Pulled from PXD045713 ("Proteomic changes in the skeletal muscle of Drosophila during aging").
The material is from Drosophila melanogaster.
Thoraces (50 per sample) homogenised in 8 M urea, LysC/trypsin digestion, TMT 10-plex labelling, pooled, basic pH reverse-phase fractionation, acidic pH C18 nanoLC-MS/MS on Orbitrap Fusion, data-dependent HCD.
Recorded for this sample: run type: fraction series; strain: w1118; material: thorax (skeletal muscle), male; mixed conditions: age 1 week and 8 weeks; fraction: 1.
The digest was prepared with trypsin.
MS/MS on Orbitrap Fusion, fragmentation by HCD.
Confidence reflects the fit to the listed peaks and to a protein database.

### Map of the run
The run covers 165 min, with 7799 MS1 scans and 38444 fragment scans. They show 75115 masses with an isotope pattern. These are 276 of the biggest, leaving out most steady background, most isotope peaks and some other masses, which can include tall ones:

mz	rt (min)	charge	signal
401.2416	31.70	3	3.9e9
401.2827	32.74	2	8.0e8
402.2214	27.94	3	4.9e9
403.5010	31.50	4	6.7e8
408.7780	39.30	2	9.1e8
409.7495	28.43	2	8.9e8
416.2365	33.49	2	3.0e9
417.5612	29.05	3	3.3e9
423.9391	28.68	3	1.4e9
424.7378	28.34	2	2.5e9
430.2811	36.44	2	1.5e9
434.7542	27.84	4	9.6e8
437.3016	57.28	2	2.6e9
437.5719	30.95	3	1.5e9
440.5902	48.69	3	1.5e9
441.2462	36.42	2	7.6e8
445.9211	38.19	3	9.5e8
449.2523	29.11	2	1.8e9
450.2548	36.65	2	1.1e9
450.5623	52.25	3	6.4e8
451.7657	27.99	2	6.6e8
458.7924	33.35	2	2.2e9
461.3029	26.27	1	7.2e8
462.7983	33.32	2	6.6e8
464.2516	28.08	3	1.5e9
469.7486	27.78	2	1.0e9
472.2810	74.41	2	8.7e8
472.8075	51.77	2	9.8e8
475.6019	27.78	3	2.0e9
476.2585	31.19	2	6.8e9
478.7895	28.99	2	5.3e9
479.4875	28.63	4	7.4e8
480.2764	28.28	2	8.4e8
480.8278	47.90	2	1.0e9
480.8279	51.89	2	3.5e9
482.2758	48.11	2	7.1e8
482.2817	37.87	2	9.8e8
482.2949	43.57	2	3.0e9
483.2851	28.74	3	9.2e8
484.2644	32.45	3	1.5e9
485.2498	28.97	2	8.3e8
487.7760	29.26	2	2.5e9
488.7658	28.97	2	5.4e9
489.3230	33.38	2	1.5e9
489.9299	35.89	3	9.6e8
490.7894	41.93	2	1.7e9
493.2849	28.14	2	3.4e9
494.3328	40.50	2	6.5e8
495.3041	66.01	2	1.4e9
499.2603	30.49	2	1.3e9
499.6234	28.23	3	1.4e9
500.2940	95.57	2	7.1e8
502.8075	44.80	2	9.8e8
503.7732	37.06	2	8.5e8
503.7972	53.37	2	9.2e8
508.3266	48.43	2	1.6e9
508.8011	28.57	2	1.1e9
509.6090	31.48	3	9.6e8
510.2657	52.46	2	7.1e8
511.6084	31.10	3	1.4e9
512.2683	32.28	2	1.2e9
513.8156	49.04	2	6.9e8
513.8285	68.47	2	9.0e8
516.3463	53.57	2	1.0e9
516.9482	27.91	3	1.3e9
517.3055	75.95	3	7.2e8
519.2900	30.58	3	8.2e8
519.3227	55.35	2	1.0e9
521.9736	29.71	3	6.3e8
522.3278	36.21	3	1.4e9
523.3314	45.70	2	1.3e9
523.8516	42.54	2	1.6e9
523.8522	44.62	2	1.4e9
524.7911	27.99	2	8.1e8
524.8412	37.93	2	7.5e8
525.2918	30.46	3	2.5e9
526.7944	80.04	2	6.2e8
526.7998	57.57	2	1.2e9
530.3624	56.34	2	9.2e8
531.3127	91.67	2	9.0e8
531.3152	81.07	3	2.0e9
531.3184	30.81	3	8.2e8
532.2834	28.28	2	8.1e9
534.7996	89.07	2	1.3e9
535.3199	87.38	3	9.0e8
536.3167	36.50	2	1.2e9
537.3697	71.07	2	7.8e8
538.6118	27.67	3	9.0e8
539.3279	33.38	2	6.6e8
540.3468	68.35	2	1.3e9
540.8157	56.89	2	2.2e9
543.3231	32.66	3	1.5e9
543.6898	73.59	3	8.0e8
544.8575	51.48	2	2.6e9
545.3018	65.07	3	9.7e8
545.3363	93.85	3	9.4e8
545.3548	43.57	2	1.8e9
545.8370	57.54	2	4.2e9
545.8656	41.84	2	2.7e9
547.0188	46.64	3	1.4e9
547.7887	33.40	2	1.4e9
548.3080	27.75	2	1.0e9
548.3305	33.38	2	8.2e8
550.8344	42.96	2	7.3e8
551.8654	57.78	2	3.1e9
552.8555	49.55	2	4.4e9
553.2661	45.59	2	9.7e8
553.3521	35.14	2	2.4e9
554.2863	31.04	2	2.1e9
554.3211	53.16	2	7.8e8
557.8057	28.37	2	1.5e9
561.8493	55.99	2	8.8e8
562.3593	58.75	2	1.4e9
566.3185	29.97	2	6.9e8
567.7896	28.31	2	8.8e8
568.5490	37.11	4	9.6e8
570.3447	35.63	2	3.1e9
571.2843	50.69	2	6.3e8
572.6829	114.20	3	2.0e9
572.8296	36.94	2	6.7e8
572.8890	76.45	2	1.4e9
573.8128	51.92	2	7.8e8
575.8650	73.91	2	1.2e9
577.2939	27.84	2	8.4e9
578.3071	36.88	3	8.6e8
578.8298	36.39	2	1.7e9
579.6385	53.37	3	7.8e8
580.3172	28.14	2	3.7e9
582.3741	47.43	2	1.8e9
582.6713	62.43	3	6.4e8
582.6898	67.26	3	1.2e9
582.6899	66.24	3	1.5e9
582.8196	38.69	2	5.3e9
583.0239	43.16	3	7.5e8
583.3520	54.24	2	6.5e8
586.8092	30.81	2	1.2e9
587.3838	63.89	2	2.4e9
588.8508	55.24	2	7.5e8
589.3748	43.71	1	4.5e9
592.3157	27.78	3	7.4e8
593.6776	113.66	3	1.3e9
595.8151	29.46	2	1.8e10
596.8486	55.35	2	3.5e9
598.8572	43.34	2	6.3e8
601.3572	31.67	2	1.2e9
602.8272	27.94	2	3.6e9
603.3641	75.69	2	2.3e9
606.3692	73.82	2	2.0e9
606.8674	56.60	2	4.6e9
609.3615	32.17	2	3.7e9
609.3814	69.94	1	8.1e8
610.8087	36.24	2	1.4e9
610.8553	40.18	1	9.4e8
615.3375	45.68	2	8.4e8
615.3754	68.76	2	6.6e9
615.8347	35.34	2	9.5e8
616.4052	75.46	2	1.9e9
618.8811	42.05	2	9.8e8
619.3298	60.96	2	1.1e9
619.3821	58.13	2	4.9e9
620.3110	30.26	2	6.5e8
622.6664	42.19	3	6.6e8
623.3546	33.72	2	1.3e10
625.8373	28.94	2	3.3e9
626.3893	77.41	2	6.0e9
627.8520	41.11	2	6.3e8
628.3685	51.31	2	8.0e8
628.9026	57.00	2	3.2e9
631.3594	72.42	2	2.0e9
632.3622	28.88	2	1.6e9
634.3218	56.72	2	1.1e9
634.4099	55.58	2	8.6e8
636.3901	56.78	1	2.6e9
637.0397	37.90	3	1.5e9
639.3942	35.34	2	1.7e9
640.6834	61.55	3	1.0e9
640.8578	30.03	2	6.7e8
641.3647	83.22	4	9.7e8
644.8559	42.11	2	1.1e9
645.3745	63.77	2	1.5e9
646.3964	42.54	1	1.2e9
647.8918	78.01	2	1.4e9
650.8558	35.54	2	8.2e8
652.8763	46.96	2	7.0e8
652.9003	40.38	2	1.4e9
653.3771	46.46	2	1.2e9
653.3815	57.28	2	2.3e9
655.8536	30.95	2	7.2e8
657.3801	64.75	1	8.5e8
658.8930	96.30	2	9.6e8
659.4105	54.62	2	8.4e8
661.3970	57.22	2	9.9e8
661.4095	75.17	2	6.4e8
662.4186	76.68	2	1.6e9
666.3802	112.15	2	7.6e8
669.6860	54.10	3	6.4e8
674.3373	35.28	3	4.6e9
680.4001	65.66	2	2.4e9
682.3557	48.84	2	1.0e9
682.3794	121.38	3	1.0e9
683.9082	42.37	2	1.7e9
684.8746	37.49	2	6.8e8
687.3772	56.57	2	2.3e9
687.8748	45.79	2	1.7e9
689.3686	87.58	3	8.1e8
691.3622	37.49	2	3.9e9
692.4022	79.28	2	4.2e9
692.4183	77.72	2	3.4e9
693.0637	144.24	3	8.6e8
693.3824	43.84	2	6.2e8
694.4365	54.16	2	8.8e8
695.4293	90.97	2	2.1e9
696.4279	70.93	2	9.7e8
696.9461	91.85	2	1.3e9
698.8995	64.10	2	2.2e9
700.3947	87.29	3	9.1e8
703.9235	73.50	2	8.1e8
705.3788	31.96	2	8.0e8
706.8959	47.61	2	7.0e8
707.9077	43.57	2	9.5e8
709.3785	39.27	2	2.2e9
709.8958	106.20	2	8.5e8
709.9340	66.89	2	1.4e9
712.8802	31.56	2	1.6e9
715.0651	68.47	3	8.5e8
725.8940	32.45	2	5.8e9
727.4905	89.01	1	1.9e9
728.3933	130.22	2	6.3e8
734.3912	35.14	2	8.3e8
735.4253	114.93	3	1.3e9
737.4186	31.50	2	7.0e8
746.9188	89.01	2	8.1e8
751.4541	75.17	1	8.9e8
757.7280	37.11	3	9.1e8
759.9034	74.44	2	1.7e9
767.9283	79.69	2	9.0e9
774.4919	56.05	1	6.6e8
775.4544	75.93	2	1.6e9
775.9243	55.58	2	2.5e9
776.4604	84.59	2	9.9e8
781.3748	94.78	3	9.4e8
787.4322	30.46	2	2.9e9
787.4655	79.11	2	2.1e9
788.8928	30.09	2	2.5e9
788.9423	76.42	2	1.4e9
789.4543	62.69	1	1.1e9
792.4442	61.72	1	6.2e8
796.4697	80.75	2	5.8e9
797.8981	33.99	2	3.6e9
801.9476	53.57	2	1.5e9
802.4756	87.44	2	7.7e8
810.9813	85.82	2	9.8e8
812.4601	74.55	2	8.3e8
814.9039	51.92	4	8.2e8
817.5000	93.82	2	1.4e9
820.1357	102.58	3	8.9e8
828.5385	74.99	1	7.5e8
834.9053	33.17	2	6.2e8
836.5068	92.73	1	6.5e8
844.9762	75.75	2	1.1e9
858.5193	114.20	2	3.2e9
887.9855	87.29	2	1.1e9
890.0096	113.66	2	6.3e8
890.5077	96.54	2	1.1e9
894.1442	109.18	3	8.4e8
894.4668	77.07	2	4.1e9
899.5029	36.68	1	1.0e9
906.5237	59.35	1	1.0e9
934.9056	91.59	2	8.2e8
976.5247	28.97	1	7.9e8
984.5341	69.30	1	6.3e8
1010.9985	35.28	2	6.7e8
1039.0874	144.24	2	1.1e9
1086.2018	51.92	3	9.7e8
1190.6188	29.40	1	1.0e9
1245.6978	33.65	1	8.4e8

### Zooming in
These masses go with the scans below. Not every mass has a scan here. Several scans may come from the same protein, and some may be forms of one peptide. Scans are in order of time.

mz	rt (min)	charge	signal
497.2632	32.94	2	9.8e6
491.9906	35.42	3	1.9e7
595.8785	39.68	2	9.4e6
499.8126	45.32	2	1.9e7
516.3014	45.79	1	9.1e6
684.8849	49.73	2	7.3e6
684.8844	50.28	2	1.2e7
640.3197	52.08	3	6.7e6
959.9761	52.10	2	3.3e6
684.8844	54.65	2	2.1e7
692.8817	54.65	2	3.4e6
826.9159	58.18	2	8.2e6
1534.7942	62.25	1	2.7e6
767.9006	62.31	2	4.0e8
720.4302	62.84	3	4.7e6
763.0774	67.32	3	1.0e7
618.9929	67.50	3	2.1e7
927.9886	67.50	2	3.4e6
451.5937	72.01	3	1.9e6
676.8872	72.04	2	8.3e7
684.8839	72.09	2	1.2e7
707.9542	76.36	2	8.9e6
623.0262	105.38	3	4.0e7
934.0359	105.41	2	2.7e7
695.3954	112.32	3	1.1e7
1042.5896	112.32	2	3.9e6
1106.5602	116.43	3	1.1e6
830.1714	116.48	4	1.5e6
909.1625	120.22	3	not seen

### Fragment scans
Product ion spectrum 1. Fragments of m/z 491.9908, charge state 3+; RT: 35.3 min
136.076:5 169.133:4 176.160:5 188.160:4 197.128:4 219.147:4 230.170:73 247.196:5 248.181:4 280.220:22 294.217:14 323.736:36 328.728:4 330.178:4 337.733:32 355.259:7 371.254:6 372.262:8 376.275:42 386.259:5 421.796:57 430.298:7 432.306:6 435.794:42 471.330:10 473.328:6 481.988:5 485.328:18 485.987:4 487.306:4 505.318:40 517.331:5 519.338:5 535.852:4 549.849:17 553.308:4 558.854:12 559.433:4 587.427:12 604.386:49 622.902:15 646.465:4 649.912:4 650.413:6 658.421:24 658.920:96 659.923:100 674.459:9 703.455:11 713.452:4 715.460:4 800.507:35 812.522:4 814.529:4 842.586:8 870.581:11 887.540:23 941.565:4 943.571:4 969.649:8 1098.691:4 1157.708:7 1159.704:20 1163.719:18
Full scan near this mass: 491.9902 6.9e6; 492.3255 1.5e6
Peptide call: (+229.16)-K(+229.16)SPVVEK(+229.16) - secure
Peak labels:
230.170 → intact tag
604.386 → y3
435.794 → b4(2+)
376.275 → y1
505.318 → y2
800.507 → y5
337.733 → b2(2+)
887.540 → y6
485.328 → b5(2+)
549.849 → b6(2+)
294.217 → b1(2+)
587.427 → b1
870.581 → b4
703.455 → y4
674.459 → b2
842.586 → a4
969.649 → b5
386.259 → b3(2+)
328.728 → b2-18(2+)
485.987 → precursor-18(3+)
559.433 → a1
1098.691 → b6
487.306 → y2-18
646.465 → a2

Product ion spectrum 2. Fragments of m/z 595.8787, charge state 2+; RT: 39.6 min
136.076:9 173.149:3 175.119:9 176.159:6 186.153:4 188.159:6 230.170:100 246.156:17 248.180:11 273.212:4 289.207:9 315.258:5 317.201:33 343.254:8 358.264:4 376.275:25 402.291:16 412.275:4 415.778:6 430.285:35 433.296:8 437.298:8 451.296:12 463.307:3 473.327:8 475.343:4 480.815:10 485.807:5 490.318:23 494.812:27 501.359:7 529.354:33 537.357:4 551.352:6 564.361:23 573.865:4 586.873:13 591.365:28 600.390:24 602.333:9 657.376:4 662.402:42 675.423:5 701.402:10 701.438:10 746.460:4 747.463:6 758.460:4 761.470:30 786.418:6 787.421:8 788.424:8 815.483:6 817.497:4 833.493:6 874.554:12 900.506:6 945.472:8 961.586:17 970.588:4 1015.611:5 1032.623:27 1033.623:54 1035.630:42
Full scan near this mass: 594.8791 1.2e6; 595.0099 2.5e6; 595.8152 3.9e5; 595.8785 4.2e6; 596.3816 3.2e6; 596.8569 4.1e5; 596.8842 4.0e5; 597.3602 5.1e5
Peptide call: (+229.16)-SIVATGGK(+229.16) - secure
Peak labels:
230.170 → intact tag
662.402 → y5
430.285 → b2
317.201 → b1
529.354 → b3
761.470 → y6
591.365 → y4
376.275 → y1
600.390 → b4
490.318 → y3
402.291 → a2
586.873 → precursor-18(2+)
874.554 → y7
701.438 → b5
289.207 → a1
433.296 → y2
501.359 → a3
815.483 → b7
358.264 → y1-18
758.460 → b6
412.275 → b2-18

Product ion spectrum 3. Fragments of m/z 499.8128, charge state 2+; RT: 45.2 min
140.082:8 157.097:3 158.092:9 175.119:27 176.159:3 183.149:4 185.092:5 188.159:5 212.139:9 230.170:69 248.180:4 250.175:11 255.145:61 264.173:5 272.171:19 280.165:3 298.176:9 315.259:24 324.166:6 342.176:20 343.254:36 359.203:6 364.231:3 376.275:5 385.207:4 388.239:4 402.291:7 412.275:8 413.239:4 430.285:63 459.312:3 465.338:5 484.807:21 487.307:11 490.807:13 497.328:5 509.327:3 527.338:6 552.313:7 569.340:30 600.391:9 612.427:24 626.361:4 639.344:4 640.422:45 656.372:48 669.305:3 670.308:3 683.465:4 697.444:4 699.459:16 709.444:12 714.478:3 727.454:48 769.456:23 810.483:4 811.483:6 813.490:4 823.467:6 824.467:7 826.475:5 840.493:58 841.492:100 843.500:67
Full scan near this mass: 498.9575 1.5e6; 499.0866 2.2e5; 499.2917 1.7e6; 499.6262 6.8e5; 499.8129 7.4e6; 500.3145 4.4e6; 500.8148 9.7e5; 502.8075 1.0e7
Peptide call: (+229.16)-LSPISPR - secure
Peak labels:
230.170 → intact tag
430.285 → b2
255.145 → y2-17
656.372 → y6
727.454 → b5
640.422 → b4
343.254 → b1
569.340 → y5
175.119 → y1
315.259 → a1
612.427 → a4
342.176 → y3-17
272.171 → y2
699.459 → a5
490.807 → precursor-18(2+)
709.444 → b5-18
298.176 → int SPI
158.092 → y1-17
412.275 → b2-18
552.313 → y5-17
402.291 → a2
359.203 → y3
527.338 → b3
185.092 → int SP
385.207 → int SPIS
639.344 → y6-17
280.165 → int SPI-18
157.097 → int SP-28
509.327 → b3-18

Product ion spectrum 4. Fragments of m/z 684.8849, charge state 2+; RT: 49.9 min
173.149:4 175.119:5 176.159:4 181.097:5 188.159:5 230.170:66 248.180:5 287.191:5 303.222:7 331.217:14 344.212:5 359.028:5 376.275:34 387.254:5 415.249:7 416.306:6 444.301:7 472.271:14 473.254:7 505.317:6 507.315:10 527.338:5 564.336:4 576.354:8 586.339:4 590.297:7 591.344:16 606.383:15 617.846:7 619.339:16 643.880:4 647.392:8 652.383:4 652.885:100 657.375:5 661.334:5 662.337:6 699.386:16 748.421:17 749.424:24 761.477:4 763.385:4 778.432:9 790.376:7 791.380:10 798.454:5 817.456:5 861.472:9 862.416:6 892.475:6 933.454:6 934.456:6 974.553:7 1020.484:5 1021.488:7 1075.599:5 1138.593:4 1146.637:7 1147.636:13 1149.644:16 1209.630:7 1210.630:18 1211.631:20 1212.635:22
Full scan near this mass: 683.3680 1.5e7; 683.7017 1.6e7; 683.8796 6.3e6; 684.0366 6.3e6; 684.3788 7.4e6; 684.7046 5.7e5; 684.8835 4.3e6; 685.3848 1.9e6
Peptide call: (+229.16)-TLM(+15.99)GDVMK(+229.16) - secure
Peak labels:
652.885 → precursor-64(2+)
230.170 → intact tag
376.275 → y1
699.386 → b5-64
606.383 → y3
331.217 → b1
507.315 → y2
861.472 → y6-64
778.432 → y5
974.553 → y7-64
444.301 → b2
303.222 → a1
416.306 → a2
798.454 → b6-64
527.338 → b3-64
763.385 → b5
Likely also present: (+229.16)-SGSEAEAASPTALAAEK(+229.16) [z=3] - y2 505.317, y3 576.354, b4 590.297, y4 647.392, b5 661.334, b6 790.376

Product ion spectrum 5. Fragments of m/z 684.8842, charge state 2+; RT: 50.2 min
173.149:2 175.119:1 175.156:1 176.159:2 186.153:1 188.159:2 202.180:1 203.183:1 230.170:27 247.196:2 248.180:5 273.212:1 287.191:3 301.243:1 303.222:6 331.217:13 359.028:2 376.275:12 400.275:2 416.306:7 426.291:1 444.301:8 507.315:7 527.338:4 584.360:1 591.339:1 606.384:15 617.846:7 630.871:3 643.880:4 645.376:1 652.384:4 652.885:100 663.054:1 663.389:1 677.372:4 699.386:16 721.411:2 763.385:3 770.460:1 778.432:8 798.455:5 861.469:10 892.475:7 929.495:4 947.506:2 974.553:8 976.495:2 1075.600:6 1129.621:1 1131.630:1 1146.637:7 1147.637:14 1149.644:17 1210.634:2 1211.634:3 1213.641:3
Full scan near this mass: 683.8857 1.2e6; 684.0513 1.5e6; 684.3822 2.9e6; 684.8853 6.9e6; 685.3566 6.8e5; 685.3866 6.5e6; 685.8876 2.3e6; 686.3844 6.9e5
The same precursor as scan 4 and at about the same time. Shared peaks include scan 4's b1, b2, b5, y1, y2, y3 and y5.
Peptide call: (+229.16)-TLM(+15.99)GDVMK(+229.16) - secure
Peak labels:
652.885 → precursor-64(2+)
230.170 → intact tag
699.386 → b5-64
606.384 → y3
331.217 → b1
376.275 → y1
861.469 → y6-64
778.432 → y5
444.301 → b2
974.553 → y7-64
507.315 → y2
416.306 → a2
303.222 → a1
798.455 → b6-64
527.338 → b3-64
929.495 → b7-64
763.385 → b5
721.411 → y4
584.360 → b4-64
591.339 → b3
426.291 → b2-18

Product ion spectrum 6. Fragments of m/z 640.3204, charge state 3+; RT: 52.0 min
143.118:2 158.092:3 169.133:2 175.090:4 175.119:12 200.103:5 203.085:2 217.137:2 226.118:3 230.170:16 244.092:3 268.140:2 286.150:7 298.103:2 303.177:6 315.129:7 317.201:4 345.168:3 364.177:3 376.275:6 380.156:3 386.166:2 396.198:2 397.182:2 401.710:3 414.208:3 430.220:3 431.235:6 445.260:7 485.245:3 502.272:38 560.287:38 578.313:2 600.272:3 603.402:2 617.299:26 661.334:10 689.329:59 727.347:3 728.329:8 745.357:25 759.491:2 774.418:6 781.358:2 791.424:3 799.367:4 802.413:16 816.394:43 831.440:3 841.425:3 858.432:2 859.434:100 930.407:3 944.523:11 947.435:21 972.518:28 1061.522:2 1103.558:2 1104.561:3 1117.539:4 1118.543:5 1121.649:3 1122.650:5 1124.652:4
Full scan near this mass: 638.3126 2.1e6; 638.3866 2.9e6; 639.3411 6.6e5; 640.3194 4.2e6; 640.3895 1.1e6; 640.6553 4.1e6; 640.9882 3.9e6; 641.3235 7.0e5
Peptide call: (+229.16)-SQDELGLMAQDAQQR - secure
Peak labels:
859.434 → b6
689.329 → b4
816.394 → y7
502.272 → y4
560.287 → b3
972.518 → b7
617.299 → y5
745.357 → y6
947.435 → y8
802.413 → b5
230.170 → intact tag
175.119 → y1
944.523 → a7
661.334 → a4
728.329 → y6-17
445.260 → b2
315.129 → int AQD
286.150 → y2-17
431.235 → y3
303.177 → y2
774.418 → a5
200.103 → int AQ
1118.543 → y10 isotope
317.201 → b1
799.367 → y7-17
1117.539 → y10
175.090 → int MA-28
364.177 → y6-18(2+)
244.092 → int QD
158.092 → y1-17
414.208 → y3-17
831.440 → a6
1104.561 → b8 isotope
727.347 → y6-18
600.272 → y5-17
930.407 → y8-17
485.245 → y4-17
841.425 → b6-18
1103.558 → b8
386.166 → int AQDA
203.085 → int MA
Likely also present: (+229.16)-GYAGVNLK(+229.16) [z=2] - y1 376.275, b4 578.313, y3 603.402, y5 759.491, b6 791.424

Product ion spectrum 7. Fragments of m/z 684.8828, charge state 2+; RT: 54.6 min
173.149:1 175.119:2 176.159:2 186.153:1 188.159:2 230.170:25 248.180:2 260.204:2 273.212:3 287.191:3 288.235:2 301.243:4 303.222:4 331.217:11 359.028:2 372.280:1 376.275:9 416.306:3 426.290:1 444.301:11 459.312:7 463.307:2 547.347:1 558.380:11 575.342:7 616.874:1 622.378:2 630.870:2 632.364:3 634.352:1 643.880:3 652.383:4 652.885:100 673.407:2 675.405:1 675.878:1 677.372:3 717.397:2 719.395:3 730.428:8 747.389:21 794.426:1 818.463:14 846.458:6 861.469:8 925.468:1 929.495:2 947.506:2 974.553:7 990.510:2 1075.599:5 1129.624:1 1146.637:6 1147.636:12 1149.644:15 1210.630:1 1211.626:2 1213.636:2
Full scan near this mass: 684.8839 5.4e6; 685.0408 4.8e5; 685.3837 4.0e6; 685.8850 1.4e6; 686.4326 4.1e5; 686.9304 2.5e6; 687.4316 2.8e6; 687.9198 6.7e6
Same precursor as scan 5, but 4 min later. A modification may sit on another residue here, which would move the fragments between the two sites. The peaks in common include that scan's b1, b2 and y1.
Peptide call: (+229.16)-TLMGDVM(+15.99)K(+229.16) - secure
Peak labels:
652.885 → precursor-64(2+)
230.170 → intact tag
747.389 → b5
818.463 → a6
331.217 → b1
444.301 → b2
558.380 → y3-64
376.275 → y1
730.428 → y5-64
861.469 → y6-64
459.312 → y2-64
974.553 → y7-64
575.342 → b3
846.458 → b6
303.222 → a1
416.306 → a2
632.364 → b4
719.395 → y4-18
929.495 → b7-64
673.407 → y4-64
622.378 → y3
794.426 → y5
675.878 → precursor-18(2+)
547.347 → a3
925.468 → y6
426.290 → b2-18

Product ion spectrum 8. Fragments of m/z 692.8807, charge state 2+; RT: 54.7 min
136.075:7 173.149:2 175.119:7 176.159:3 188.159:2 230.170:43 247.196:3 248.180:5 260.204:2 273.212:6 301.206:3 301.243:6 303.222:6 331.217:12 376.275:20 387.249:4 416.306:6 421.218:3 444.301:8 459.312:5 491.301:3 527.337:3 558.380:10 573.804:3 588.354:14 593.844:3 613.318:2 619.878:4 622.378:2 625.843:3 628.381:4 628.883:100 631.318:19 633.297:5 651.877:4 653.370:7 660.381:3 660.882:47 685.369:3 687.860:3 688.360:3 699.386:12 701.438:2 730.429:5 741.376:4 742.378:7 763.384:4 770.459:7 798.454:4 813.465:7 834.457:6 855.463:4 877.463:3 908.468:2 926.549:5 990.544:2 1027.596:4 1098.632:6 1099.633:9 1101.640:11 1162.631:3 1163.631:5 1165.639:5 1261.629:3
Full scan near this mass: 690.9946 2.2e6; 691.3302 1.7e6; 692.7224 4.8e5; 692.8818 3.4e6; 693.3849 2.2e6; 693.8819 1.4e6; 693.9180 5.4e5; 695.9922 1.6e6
Against scan 4, this peptide measures about 15.99 Da heavier. Shared peaks include that scan's b1, b2, b5 and y1. Moved by the same mass: that scan's y3 to 622.378.
Peptide call: (+229.16)-TLM(+15.99)GDVM(+15.99)K(+229.16) - probable
Peak labels:
660.882 → precursor-64(2+)
230.170 → intact tag
376.275 → y1
331.217 → b1
699.386 → b5-64
558.380 → y3-64
444.301 → b2
303.222 → a1
416.306 → a2
730.429 → y5-64
459.312 → y2-64
798.454 → b6-64
763.384 → b5
527.337 → b3-64
877.463 → y6-64
990.544 → y7-64
622.378 → y3

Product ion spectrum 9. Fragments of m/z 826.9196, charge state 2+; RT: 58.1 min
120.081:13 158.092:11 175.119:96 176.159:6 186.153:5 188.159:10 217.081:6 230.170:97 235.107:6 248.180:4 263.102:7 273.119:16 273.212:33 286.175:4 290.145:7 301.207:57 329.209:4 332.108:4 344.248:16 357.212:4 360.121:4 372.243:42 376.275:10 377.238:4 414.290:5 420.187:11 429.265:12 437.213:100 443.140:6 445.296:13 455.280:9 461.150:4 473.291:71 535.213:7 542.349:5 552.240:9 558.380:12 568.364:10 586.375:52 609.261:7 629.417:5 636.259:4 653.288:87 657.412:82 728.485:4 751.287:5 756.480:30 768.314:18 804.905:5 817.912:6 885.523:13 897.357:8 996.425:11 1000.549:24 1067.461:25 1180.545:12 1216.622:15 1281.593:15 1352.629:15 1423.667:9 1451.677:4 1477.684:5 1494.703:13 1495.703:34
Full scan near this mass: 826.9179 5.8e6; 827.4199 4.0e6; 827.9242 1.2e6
Peptide call: (+229.16)-AATIAVEDTDFDR - secure
Peak labels:
437.213 → y3
230.170 → intact tag
175.119 → y1
653.288 → y5
657.412 → b5
473.291 → b3
301.207 → b1
586.375 → b4
372.243 → b2
273.212 → a1
756.480 → b6
1067.461 → y9
1000.549 → b8
768.314 → y6
344.248 → a2
273.119 → y2-17
1352.629 → y12
1281.593 → y11
1216.622 → b10
885.523 → b7
120.081 → Imm-F
445.296 → a3
558.380 → a4
1180.545 → y10
996.425 → y8
158.092 → y1-17
420.187 → y3-17
568.364 → b4-18
455.280 → b3-18
552.240 → y4
897.357 → y7
290.145 → y2
263.102 → int DF
535.213 → y4-17
217.081 → int DT
235.107 → int DF-28
817.912 → precursor-18(2+)
629.417 → a5
751.287 → y6-17
357.212 → int ATIA
332.108 → int DTD
286.175 → int ATI
728.485 → a6
461.150 → int EDTD
636.259 → y5-17

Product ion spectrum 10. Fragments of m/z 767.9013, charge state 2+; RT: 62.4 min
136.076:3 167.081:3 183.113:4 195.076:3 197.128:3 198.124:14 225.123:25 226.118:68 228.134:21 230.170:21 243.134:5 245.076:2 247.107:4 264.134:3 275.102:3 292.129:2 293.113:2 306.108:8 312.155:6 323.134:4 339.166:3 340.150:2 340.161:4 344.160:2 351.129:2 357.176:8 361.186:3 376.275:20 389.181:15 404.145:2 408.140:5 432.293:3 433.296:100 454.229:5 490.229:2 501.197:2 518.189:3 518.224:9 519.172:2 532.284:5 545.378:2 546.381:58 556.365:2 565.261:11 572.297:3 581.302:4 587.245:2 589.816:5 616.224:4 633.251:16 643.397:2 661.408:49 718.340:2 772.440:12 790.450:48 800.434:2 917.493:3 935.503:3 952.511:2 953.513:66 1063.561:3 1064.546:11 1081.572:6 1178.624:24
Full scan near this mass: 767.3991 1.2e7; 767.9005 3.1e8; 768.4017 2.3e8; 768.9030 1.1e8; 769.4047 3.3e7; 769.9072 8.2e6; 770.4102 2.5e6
Peptide call: (+42.01)-SLNPQYEDIGK(+229.16) - secure
Peak labels:
433.296 → y2
226.118 → int PQ
953.513 → y6
546.381 → y3
661.408 → y4
790.450 → y5
225.123 → b2-18
1178.624 → y8
228.134 → int LN
230.170 → intact tag
376.275 → y1
633.251 → int PQYED
389.181 → int PQY
198.124 → int PQ-28
772.440 → y5-18
1064.546 → y7-17
565.261 → b5-17
518.224 → int PQYE
357.176 → b3
1081.572 → y7
454.229 → b4
243.134 → b2
408.140 → int YED
532.284 → y7-18(2+)
589.816 → y8(2+)
581.302 → y8-17(2+)
340.161 → int NPQ
264.134 → int QY-28
1063.561 → y7-18
136.076 → Imm-Y
275.102 → int YE-18
339.166 → b3-18
935.503 → y6-18
292.129 → int QY
245.076 → int ED
643.397 → y4-18
293.113 → int YE
340.150 → b3-17

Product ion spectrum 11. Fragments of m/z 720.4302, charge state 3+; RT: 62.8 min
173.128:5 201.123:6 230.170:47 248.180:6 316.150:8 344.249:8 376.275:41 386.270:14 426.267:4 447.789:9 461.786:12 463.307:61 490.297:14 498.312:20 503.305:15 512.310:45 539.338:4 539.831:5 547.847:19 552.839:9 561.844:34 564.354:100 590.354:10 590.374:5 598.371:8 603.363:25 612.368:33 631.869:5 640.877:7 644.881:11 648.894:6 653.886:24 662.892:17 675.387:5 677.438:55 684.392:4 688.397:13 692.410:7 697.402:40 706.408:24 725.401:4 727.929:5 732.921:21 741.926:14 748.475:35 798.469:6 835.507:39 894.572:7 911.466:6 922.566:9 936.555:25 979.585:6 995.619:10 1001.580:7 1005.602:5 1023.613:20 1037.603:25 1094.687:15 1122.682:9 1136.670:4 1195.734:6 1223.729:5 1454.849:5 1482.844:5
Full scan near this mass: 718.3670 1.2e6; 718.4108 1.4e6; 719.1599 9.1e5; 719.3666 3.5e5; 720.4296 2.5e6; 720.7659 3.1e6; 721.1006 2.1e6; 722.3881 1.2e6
Peptide call: (+229.16)-RPPTIGATVTTSALTSK(+229.16) - secure
Peak labels:
564.354 → y3
463.307 → y2
677.438 → y4
230.170 → intact tag
512.310 → b8(2+)
376.275 → y1
697.402 → b12-18(2+)
835.507 → y6
748.475 → y5
561.844 → b9(2+)
612.368 → b10(2+)
936.555 → y7
603.363 → b10-18(2+)
1037.603 → y8
706.408 → b12(2+)
653.886 → b11-18(2+)
732.921 → b13-18(2+)
1023.613 → b8
662.892 → b11(2+)
503.305 → b8-18(2+)
1094.687 → a9
386.270 → b1
741.926 → b13(2+)
461.786 → b7(2+)
995.619 → a8
552.839 → b9-18(2+)
1122.682 → b9
922.566 → b7
894.572 → a7
798.469 → b14(2+)
201.123 → int TV
1195.734 → a10
173.128 → int TV-28
1005.602 → b8-18
1223.729 → b10
1454.849 → a13
1482.844 → b13
426.267 → b6(2+)
1136.670 → y9

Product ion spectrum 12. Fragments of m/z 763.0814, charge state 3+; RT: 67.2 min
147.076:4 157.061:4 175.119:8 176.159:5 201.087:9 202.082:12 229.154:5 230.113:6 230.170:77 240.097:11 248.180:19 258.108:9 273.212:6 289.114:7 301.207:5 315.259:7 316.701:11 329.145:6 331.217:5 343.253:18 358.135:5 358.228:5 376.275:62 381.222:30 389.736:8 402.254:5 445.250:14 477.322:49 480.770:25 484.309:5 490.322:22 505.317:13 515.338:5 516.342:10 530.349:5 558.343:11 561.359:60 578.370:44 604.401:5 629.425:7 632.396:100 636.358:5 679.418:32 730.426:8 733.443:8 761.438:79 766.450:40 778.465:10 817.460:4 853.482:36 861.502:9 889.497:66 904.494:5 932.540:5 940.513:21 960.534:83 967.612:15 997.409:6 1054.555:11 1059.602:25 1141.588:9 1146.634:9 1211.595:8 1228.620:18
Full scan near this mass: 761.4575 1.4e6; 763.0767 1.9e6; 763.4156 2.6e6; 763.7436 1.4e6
Peptide call: (+229.16)-LFAAEQAVSSNSSSTTTK(+229.16) - probable
Peak labels:
632.396 → b4
960.534 → b7
761.438 → b5
230.170 → intact tag
889.497 → b6
376.275 → y1
561.359 → b3
477.322 → y2
578.370 → y3
766.450 → y5
853.482 → y6
679.418 → y4
1059.602 → b8
490.322 → b2
940.513 → y7
1228.620 → y10
343.253 → b1
202.082 → int SN
240.097 → int EQ-18
1054.555 → y8
1146.634 → b9
1141.588 → y9
861.502 → a6
201.087 → int AE
258.108 → int EQ
733.443 → a5
1211.595 → y10-17
315.259 → a1
289.114 → int SSN
230.113 → int EQ-28
329.145 → int AEQ
932.540 → a7
604.401 → a4

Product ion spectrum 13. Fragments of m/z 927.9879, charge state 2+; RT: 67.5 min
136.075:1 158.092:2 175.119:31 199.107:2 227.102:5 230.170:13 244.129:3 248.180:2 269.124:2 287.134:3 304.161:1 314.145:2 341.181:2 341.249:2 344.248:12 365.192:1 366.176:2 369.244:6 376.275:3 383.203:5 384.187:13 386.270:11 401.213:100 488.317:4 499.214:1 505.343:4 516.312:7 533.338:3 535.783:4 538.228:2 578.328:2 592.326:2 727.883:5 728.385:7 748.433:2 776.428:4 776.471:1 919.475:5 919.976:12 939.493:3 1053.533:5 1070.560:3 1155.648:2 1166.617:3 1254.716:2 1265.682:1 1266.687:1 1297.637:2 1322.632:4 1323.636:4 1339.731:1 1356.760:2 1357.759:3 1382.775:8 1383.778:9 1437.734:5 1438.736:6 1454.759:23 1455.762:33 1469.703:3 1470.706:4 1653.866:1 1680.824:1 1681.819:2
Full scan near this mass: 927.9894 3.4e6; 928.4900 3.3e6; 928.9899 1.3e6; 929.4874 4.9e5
Peptide call: (+229.16)-RFPYYNIVGDPER - secure
Peak labels:
401.213 → y3
1455.762 → b10 isotope
175.119 → y1
1454.759 → b10
230.170 → intact tag
384.187 → y3-17
386.270 → b1
728.385 → b10(2+) isotope
516.312 → b2-17
1438.736 → b10-17 isotope
919.475 → precursor-17(2+)
727.883 → b10(2+)
1437.734 → b10-17
383.203 → y3-18
1053.533 → b6-17
227.102 → int PE
1323.636 → y11 isotope
1470.706 → y12 isotope
535.783 → b6(2+)
1322.632 → y11
776.428 → b4-17
505.343 → a2
533.338 → b2
1166.617 → b7-17
1070.560 → b6
1469.703 → y12
287.134 → y2-17
939.493 → b5-17
199.107 → int PE-28
158.092 → y1-17
538.228 → int PYYN
592.326 → b7(2+)
499.214 → y4-17
1266.687 → b8-17 isotope
136.075 → Imm-Y
1265.682 → b8-17
304.161 → y2
1339.731 → b9

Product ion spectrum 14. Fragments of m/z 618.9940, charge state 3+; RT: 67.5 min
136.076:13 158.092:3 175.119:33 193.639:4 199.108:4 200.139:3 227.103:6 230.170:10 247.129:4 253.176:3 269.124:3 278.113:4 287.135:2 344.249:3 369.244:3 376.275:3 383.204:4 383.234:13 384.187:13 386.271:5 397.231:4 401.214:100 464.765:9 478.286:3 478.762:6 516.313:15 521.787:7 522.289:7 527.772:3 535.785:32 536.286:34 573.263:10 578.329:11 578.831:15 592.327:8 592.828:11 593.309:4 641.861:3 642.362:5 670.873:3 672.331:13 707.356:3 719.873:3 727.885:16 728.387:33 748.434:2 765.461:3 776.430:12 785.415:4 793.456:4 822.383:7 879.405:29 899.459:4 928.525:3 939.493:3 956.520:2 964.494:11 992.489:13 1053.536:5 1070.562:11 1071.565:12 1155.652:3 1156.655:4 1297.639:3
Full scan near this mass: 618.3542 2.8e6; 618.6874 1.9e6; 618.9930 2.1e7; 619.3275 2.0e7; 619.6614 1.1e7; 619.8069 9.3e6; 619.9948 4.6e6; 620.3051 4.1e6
The same neutral mass as scan 13, at another charge and at about the same time. Shared peaks include scan 13's b1, b6, b6(2+), b7(2+), b10(2+), y1 and y3.
Peptide call: (+229.16)-RFPYYNIVGDPER - secure
Peak labels:
401.214 → y3
536.286 → b6(2+) isotope
175.119 → y1
535.785 → b6(2+)
727.885 → b10(2+)
516.313 → b2-17
672.331 → y6
136.076 → Imm-Y
384.187 → y3-17
776.430 → b4-17
1071.565 → b6 isotope
592.828 → b7(2+) isotope
1070.562 → b6
573.263 → y5
230.170 → intact tag
592.327 → b7(2+)
227.103 → int PE
478.762 → b5(2+)
1053.536 → b6-17
386.271 → b1
383.204 → y3-18
397.231 → b4(2+)
193.639 → b1(2+)
899.459 → y8
785.415 → y7
793.456 → b4
199.108 → int PE-28
278.113 → int YN
939.493 → b5-17
641.861 → b8(2+)
158.092 → y1-17
765.461 → a4
928.525 → a5
956.520 → b5
287.135 → y5(2+)

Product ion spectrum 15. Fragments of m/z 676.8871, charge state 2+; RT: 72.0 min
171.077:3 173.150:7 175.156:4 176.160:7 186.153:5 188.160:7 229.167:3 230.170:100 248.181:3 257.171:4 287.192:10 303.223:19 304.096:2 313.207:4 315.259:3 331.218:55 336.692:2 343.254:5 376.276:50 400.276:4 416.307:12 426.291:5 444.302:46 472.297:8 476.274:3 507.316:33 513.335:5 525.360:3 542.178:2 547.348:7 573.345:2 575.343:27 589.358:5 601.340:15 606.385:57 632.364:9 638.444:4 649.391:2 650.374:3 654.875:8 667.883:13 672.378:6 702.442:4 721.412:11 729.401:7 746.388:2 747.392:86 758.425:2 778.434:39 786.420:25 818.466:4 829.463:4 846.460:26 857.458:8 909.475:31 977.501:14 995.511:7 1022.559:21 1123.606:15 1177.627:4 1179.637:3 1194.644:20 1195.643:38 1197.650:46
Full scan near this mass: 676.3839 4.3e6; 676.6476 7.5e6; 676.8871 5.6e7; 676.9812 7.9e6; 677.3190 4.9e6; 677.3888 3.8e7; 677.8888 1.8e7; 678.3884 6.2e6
Against scan 7, this peptide measures about 15.99 Da lighter. The peaks in common include that scan's b1, b2, b3, b4, b5, b6 and y1. Moved by the same mass: scan 7's y3 to 606.385, y5 to 778.434, y6 to 909.475.
Peptide call: (+229.16)-TLMGDVMK(+229.16) - secure
Peak labels:
230.170 → intact tag
747.392 → b5
606.385 → y3
331.218 → b1
376.276 → y1
444.302 → b2
778.434 → y5
507.316 → y2
909.475 → y6
575.343 → b3
846.460 → b6
1022.559 → y7
303.223 → a1
977.501 → b7
667.883 → precursor-18(2+)
416.307 → a2
721.412 → y4
632.364 → b4
547.348 → a3
426.291 → b2-18
589.358 → y3-17
818.466 → a6
304.096 → int MGD

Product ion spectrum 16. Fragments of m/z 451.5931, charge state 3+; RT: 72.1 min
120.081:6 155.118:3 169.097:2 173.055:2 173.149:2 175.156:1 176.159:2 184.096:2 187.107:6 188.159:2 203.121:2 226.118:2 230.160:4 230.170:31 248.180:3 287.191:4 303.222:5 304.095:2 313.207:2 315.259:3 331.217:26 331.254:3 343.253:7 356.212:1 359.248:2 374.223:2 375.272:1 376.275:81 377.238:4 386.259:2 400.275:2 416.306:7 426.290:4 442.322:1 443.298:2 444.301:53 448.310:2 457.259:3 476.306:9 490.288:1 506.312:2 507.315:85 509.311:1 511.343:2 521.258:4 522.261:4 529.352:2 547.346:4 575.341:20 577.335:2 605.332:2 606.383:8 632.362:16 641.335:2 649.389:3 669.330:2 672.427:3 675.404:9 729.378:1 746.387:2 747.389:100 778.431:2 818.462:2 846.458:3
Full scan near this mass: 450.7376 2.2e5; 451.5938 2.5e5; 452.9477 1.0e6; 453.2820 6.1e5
The same neutral mass as scan 15, in a different charge state and at about the same time. The peaks in common include that scan's b3, b4, b5, b6, y1, y2, y3 and y5.
Peptide call: (+229.16)-TLMGDVMK(+229.16) - secure
Peak labels:
747.389 → b5
507.315 → y2
376.275 → y1
444.301 → b2
230.170 → intact tag
331.217 → b1
575.341 → b3
632.362 → b4
606.383 → y3
416.306 → a2
303.222 → a1
426.290 → b2-18
547.346 → a3
846.458 → b6
173.055 → int GD
778.431 → y5
304.095 → int MGD
818.462 → a6
359.248 → y1-17
729.378 → b5-18
490.288 → y2-17

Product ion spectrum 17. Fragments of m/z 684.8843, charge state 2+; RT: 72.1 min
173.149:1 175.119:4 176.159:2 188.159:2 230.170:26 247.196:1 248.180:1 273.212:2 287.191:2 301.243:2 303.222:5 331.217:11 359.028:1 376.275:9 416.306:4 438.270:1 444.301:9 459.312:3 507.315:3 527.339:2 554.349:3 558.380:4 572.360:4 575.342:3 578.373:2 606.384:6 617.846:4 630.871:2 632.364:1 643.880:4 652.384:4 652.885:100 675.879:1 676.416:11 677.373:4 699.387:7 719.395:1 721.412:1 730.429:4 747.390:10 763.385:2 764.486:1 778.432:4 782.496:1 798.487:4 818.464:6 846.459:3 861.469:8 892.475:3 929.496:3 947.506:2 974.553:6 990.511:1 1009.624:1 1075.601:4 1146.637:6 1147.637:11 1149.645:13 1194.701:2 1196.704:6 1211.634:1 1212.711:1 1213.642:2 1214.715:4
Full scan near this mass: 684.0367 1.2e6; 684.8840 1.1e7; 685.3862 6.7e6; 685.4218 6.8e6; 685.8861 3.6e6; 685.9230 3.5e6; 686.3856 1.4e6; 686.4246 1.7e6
The same precursor as scan 5, but 22 min later. Shared peaks include that scan's b1, b2, b5, y1, y2, y3, y4 and y5.
Peptide call: (+229.16)-TLM(+15.99)GDVMK(+229.16) - probable; (+229.16)-TLMGDVM(+15.99)K(+229.16) - outside chance
Peak labels under the best match:
652.885 → precursor-64(2+)
230.170 → intact tag
331.217 → b1
376.275 → y1
444.301 → b2
861.469 → y6-64
699.387 → b5-64
606.384 → y3
974.553 → y7-64
303.222 → a1
416.306 → a2
778.432 → y5
507.315 → y2
929.496 → b7-64
527.339 → b3-64
763.385 → b5
675.879 → precursor-18(2+)
721.412 → y4

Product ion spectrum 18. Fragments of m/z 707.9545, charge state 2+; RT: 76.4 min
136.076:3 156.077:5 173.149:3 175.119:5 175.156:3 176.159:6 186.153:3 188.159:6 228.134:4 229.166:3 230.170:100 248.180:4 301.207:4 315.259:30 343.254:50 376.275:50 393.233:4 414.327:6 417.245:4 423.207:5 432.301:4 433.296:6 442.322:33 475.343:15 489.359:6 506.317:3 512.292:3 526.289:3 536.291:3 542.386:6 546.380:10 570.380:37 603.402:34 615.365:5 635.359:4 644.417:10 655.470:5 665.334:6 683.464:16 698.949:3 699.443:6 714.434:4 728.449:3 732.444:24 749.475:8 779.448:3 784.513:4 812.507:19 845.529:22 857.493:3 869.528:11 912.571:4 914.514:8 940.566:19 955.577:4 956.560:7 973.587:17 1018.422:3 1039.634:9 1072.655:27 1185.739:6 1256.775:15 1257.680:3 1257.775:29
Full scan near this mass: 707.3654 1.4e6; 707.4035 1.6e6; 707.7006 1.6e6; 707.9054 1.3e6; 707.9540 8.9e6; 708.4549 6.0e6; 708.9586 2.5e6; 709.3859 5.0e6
Peptide call: (+229.16)-IVQLEGAVK(+229.16) - secure
Peak labels:
230.170 → intact tag
343.254 → b1
376.275 → y1
570.380 → b3
603.402 → y4
442.322 → b2
315.259 → a1
1072.655 → y8
732.444 → y5
845.529 → y6
940.566 → b7
812.507 → b5
973.587 → y7
683.464 → b4
475.343 → y2
869.528 → b6
546.380 → y3
1039.634 → b8
956.560 → y7-17
699.443 → precursor-17(2+)
414.327 → a2
542.386 → a3
655.470 → a4
912.571 → a7
228.134 → int VQ
955.577 → y7-18
714.434 → y5-18
784.513 → a5
698.949 → precursor-18(2+)

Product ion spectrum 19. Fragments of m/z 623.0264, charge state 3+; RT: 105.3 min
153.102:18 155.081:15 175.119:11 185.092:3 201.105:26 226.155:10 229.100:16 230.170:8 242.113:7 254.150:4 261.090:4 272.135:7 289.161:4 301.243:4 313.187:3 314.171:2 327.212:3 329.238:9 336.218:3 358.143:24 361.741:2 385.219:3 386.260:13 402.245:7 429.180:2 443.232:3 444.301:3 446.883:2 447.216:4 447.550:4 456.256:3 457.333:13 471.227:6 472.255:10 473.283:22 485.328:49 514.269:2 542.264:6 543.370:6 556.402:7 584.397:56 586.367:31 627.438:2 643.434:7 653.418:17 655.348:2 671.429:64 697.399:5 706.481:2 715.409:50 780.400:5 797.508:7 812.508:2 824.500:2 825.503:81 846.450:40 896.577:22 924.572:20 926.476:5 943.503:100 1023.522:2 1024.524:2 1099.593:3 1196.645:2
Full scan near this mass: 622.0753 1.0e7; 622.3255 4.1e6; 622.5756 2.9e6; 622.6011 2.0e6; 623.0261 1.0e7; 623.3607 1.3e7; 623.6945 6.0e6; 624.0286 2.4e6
Peptide call: (+229.16)-VGVVSPGVPMEIALNR - secure
Peak labels:
943.503 → y8
825.503 → b7
671.429 → b5
584.397 → b4
715.409 → y6
485.328 → b3
846.450 → y7
586.367 → y5
201.105 → int PM-28
358.143 → int PME
896.577 → a8
473.283 → y4
924.572 → b8
653.418 → b5-18
229.100 → int PM
155.081 → int PG
457.333 → a3
386.260 → b2
175.119 → y1
472.255 → y8(2+)
329.238 → b1
230.170 → intact tag
242.113 → int SPG
402.245 → y3
797.508 → a7
272.135 → y2-17
556.402 → a4
643.434 → a5
471.227 → int PMEI
542.264 → int PMEIA
926.476 → y8-17
697.399 → y6-18
289.161 → y2
254.150 → int PGV
301.243 → a1
261.090 → int ME
1099.593 → y10
385.219 → y3-17
185.092 → int SP
456.256 → y4-17
1196.645 → y11
314.171 → int EIA
655.348 → int PMEIAL

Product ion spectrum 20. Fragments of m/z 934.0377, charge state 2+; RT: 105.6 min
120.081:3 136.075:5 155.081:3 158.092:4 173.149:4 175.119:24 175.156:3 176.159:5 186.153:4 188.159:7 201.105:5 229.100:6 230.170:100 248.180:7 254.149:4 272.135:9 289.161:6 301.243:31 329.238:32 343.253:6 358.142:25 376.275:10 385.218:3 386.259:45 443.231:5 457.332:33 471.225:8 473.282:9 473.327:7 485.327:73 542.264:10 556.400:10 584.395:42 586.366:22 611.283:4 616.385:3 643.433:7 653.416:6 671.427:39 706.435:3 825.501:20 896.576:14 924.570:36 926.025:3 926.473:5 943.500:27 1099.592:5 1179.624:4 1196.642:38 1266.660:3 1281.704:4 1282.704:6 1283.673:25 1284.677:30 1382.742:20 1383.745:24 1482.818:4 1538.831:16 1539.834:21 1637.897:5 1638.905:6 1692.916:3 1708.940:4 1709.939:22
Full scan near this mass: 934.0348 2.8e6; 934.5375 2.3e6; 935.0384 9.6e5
The same neutral mass as scan 19, in a different charge state and at about the same time. Shared peaks include that scan's b8, y1, y2, y4, y5, y8, y10 and y11.
Peptide call: (+229.16)-VGVVSPGVPMEIALNR - secure
Peak labels:
230.170 → intact tag
485.327 → b3
386.259 → b2
584.395 → b4
671.427 → b5
1196.642 → y11
924.570 → b8
457.332 → a3
329.238 → b1
301.243 → a1
1284.677 → y12 isotope
943.500 → y8
1283.673 → y12
358.142 → int PME
175.119 → y1
1383.745 → y13 isotope
586.366 → y5
1539.834 → y15 isotope
1382.742 → y13
825.501 → b7
1538.831 → y15
896.576 → a8
556.400 → a4
542.264 → int PMEIA
473.282 → y4
272.135 → y2-17
471.225 → int PMEI
643.433 → a5
229.100 → int PM
653.416 → b5-18
1282.704 → b11 isotope
289.161 → y2
1099.592 → y10
926.473 → y8-17
201.105 → int PM-28
611.283 → int PGVPME
1281.704 → b11
158.092 → y1-17
1179.624 → y11-17
254.149 → int PGV
385.218 → y3-17
155.081 → int PG

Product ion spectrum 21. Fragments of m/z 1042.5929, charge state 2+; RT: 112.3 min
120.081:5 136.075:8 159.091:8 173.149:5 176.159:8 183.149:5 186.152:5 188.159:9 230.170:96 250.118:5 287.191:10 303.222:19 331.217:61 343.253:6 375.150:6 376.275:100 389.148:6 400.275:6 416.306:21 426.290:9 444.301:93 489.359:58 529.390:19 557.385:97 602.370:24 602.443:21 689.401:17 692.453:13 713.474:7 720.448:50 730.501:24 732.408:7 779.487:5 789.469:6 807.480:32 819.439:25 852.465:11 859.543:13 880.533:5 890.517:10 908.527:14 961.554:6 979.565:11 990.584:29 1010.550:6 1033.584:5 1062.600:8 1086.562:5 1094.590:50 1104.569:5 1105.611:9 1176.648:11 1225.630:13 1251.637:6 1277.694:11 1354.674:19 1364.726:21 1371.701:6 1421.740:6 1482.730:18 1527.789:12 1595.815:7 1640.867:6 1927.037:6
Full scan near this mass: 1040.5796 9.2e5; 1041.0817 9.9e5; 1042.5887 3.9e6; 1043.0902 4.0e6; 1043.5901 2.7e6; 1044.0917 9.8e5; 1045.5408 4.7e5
Peptide call: (+229.16)-TLLYSTADMEQIIK(+229.16) - secure
Peak labels:
376.275 → y1
557.385 → b3
230.170 → intact tag
444.301 → b2
331.217 → b1
489.359 → y2
720.448 → b4
1094.590 → b8
807.480 → b5
990.584 → y6
730.501 → y4
416.306 → a2
602.443 → y3
1364.726 → y10
303.222 → a1
529.390 → a3
1354.674 → b10
1482.730 → b11
908.527 → b6
692.453 → a4
859.543 → y5
1225.630 → b9
1527.789 → y11
1277.694 → y9
979.565 → b7
1176.648 → y8
890.517 → b6-18
426.290 → b2-18
1105.611 → y7
136.075 → Imm-Y
713.474 → y4-17
1595.815 → b12
789.469 → b5-18
1640.867 → y12
961.554 → b7-18
389.148 → int MEQ
375.150 → int STAD
1033.584 → precursor-18(2+)
880.533 → a6
779.487 → a5

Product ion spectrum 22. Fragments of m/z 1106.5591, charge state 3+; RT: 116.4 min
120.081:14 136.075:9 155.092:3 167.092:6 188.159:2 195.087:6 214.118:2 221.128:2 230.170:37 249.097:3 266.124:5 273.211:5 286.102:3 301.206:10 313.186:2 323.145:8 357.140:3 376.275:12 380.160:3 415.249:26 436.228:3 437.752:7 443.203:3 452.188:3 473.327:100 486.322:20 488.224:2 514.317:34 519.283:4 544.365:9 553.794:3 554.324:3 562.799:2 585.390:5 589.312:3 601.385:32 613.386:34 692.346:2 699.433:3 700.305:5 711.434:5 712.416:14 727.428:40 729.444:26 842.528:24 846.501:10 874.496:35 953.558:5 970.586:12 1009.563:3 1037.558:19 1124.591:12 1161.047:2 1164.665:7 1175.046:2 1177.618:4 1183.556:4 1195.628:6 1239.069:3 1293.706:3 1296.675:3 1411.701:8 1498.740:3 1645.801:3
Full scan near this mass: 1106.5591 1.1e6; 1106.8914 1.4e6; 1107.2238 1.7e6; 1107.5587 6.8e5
Peptide call: (+229.16)-ANVVNFYSATDSFMTFEGHQIQGAPK(+229.16) - secure
Peak labels:
473.327 → y2
727.428 → b5
230.170 → intact tag
874.496 → b6
514.317 → b3
613.386 → b4
601.385 → y4
415.249 → b2
729.444 → y5
842.528 → y6
486.322 → a3
1037.558 → b7
712.416 → y5-17
120.081 → Imm-F
970.586 → y7
376.275 → y1
1124.591 → b8
301.206 → b1
846.501 → a6
544.365 → y3
136.075 → Imm-Y
323.145 → int GHQ
1411.701 → b11
1164.665 → y9
1195.628 → b9
195.087 → int GH
167.092 → int GH-28
953.558 → y7-17
266.124 → int HQ
585.390 → a4
273.211 → a1
1177.618 → b9-18
1498.740 → b12
1296.675 → b10
1009.563 → a7
380.160 → int FMT
699.433 → a5
1645.801 → b13
436.228 → int GHQI
1293.706 → y10
554.324 → y8(2+)
452.188 → int EGHQ
214.118 → int NV
313.186 → int NVV

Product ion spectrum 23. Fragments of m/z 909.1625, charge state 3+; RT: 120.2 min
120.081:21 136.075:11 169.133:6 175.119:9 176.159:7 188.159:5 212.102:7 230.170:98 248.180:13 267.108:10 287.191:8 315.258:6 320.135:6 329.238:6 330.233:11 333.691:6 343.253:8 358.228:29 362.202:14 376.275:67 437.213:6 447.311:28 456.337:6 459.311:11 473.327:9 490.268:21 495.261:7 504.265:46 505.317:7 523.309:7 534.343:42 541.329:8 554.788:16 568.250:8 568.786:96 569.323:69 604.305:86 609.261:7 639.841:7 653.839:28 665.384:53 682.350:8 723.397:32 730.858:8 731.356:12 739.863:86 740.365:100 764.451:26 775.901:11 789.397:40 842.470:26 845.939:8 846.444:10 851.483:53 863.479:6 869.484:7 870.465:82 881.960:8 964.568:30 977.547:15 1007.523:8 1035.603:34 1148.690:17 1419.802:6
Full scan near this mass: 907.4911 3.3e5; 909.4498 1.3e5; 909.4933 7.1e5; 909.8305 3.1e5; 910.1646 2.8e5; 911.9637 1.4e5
Peptide call: (+229.16)-GAPNPGFHEAVGDVIALSVMSAK(+229.16) - secure
Peak labels:
740.365 → b13(2+) isotope
230.170 → intact tag
568.786 → b9(2+)
739.863 → b13(2+)
604.305 → b10(2+)
870.465 → b7
569.323 → b4
376.275 → y1
665.384 → y4
851.483 → y6
504.265 → b8(2+)
534.343 → y3
789.397 → b14(2+)
1035.603 → y8
723.397 → b6
964.568 → y7
358.228 → b2
653.839 → b11(2+)
447.311 → y2
842.470 → a7
764.451 → y5
120.081 → Imm-F
1148.690 → y9
731.356 → b13-17(2+)
330.233 → a2
267.108 → int HE
846.444 → b15(2+) isotope
1007.523 → b8
845.939 → b15(2+)
541.329 → a4
682.350 → b12(2+)
287.191 → b1
730.858 → b13-18(2+)
568.250 → int PGFHE
212.102 → int PN
495.261 → b8-18(2+)
437.213 → int HEAV
1419.802 → y12

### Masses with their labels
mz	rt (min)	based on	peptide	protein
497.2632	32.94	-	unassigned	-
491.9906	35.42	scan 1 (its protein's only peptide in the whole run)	(+229.16)-K(+229.16)SPVVEK(+229.16)	RpL6 (rests on one peptide)
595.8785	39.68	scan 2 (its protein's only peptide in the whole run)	(+229.16)-SIVATGGK(+229.16)	LD47540p (Q7K4B2) (rests on one peptide)
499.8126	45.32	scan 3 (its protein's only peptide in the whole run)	(+229.16)-LSPISPR	bocks (rests on one peptide)
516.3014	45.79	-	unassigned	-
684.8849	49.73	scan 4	(+229.16)-TLM(+15.99)GDVMK(+229.16)	Vha36-1
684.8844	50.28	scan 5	(+229.16)-TLM(+15.99)GDVMK(+229.16)	Vha36-1
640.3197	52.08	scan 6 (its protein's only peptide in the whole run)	(+229.16)-SQDELGLMAQDAQQR	lola (rests on one peptide)
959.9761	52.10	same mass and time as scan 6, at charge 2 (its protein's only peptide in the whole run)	(+229.16)-SQDELGLMAQDAQQR	lola (rests on one peptide)
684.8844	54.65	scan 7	(+229.16)-TLMGDVM(+15.99)K(+229.16)	Vha36-1
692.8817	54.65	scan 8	(+229.16)-TLM(+15.99)GDVM(+15.99)K(+229.16)	Vha36-1
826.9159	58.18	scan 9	(+229.16)-AATIAVEDTDFDR	cindr
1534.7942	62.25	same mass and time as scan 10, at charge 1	(+42.01)-SLNPQYEDIGK(+229.16)	Ntf-2
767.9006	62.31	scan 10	(+42.01)-SLNPQYEDIGK(+229.16)	Ntf-2
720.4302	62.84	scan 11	(+229.16)-RPPTIGATVTTSALTSK(+229.16)	cindr
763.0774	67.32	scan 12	(+229.16)-LFAAEQAVSSNSSSTTTK(+229.16)	cindr
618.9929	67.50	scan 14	(+229.16)-RFPYYNIVGDPER	Grp170
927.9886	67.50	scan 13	(+229.16)-RFPYYNIVGDPER	Grp170
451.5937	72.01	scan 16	(+229.16)-TLMGDVMK(+229.16)	Vha36-1
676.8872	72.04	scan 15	(+229.16)-TLMGDVMK(+229.16)	Vha36-1
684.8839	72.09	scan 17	(+229.16)-TLM(+15.99)GDVMK(+229.16) (site uncertain)	Vha36-1
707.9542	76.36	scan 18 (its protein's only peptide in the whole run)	(+229.16)-IVQLEGAVK(+229.16)	RE40293p (Q8SYR0) (rests on one peptide)
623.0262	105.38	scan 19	(+229.16)-VGVVSPGVPMEIALNR	Grp170
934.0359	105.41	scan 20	(+229.16)-VGVVSPGVPMEIALNR	Grp170
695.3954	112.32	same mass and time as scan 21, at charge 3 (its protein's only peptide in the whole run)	(+229.16)-TLLYSTADMEQIIK(+229.16)	pont (rests on one peptide)
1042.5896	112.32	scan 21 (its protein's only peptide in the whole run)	(+229.16)-TLLYSTADMEQIIK(+229.16)	pont (rests on one peptide)
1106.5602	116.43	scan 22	(+229.16)-ANVVNFYSATDSFMTFEGHQIQGAPK(+229.16)	Ntf-2
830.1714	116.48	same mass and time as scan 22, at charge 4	(+229.16)-ANVVNFYSATDSFMTFEGHQIQGAPK(+229.16)	Ntf-2
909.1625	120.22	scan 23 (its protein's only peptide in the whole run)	(+229.16)-GAPNPGFHEAVGDVIALSVMSAK(+229.16)	Acer (rests on one peptide)

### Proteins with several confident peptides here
- Scans 9, 11 and 12: 3 peptides of SD08724p (cindr, Q7YU85). These scans cover residues 160-176, 570-582 and 708-725 of its 880 residues.
- Scans 10 and 22: 2 peptides of NTF2-related export protein (Ntf-2, Q9VRD6). These scans cover residues 2-12 and 29-54 of its 130 residues.
- Scans 13, 14, 19 and 20: 2 peptides of Hypoxia up-regulated protein 1 (Grp170, O46067). These scans cover residues 34-49 and 106-118 of its 923 residues.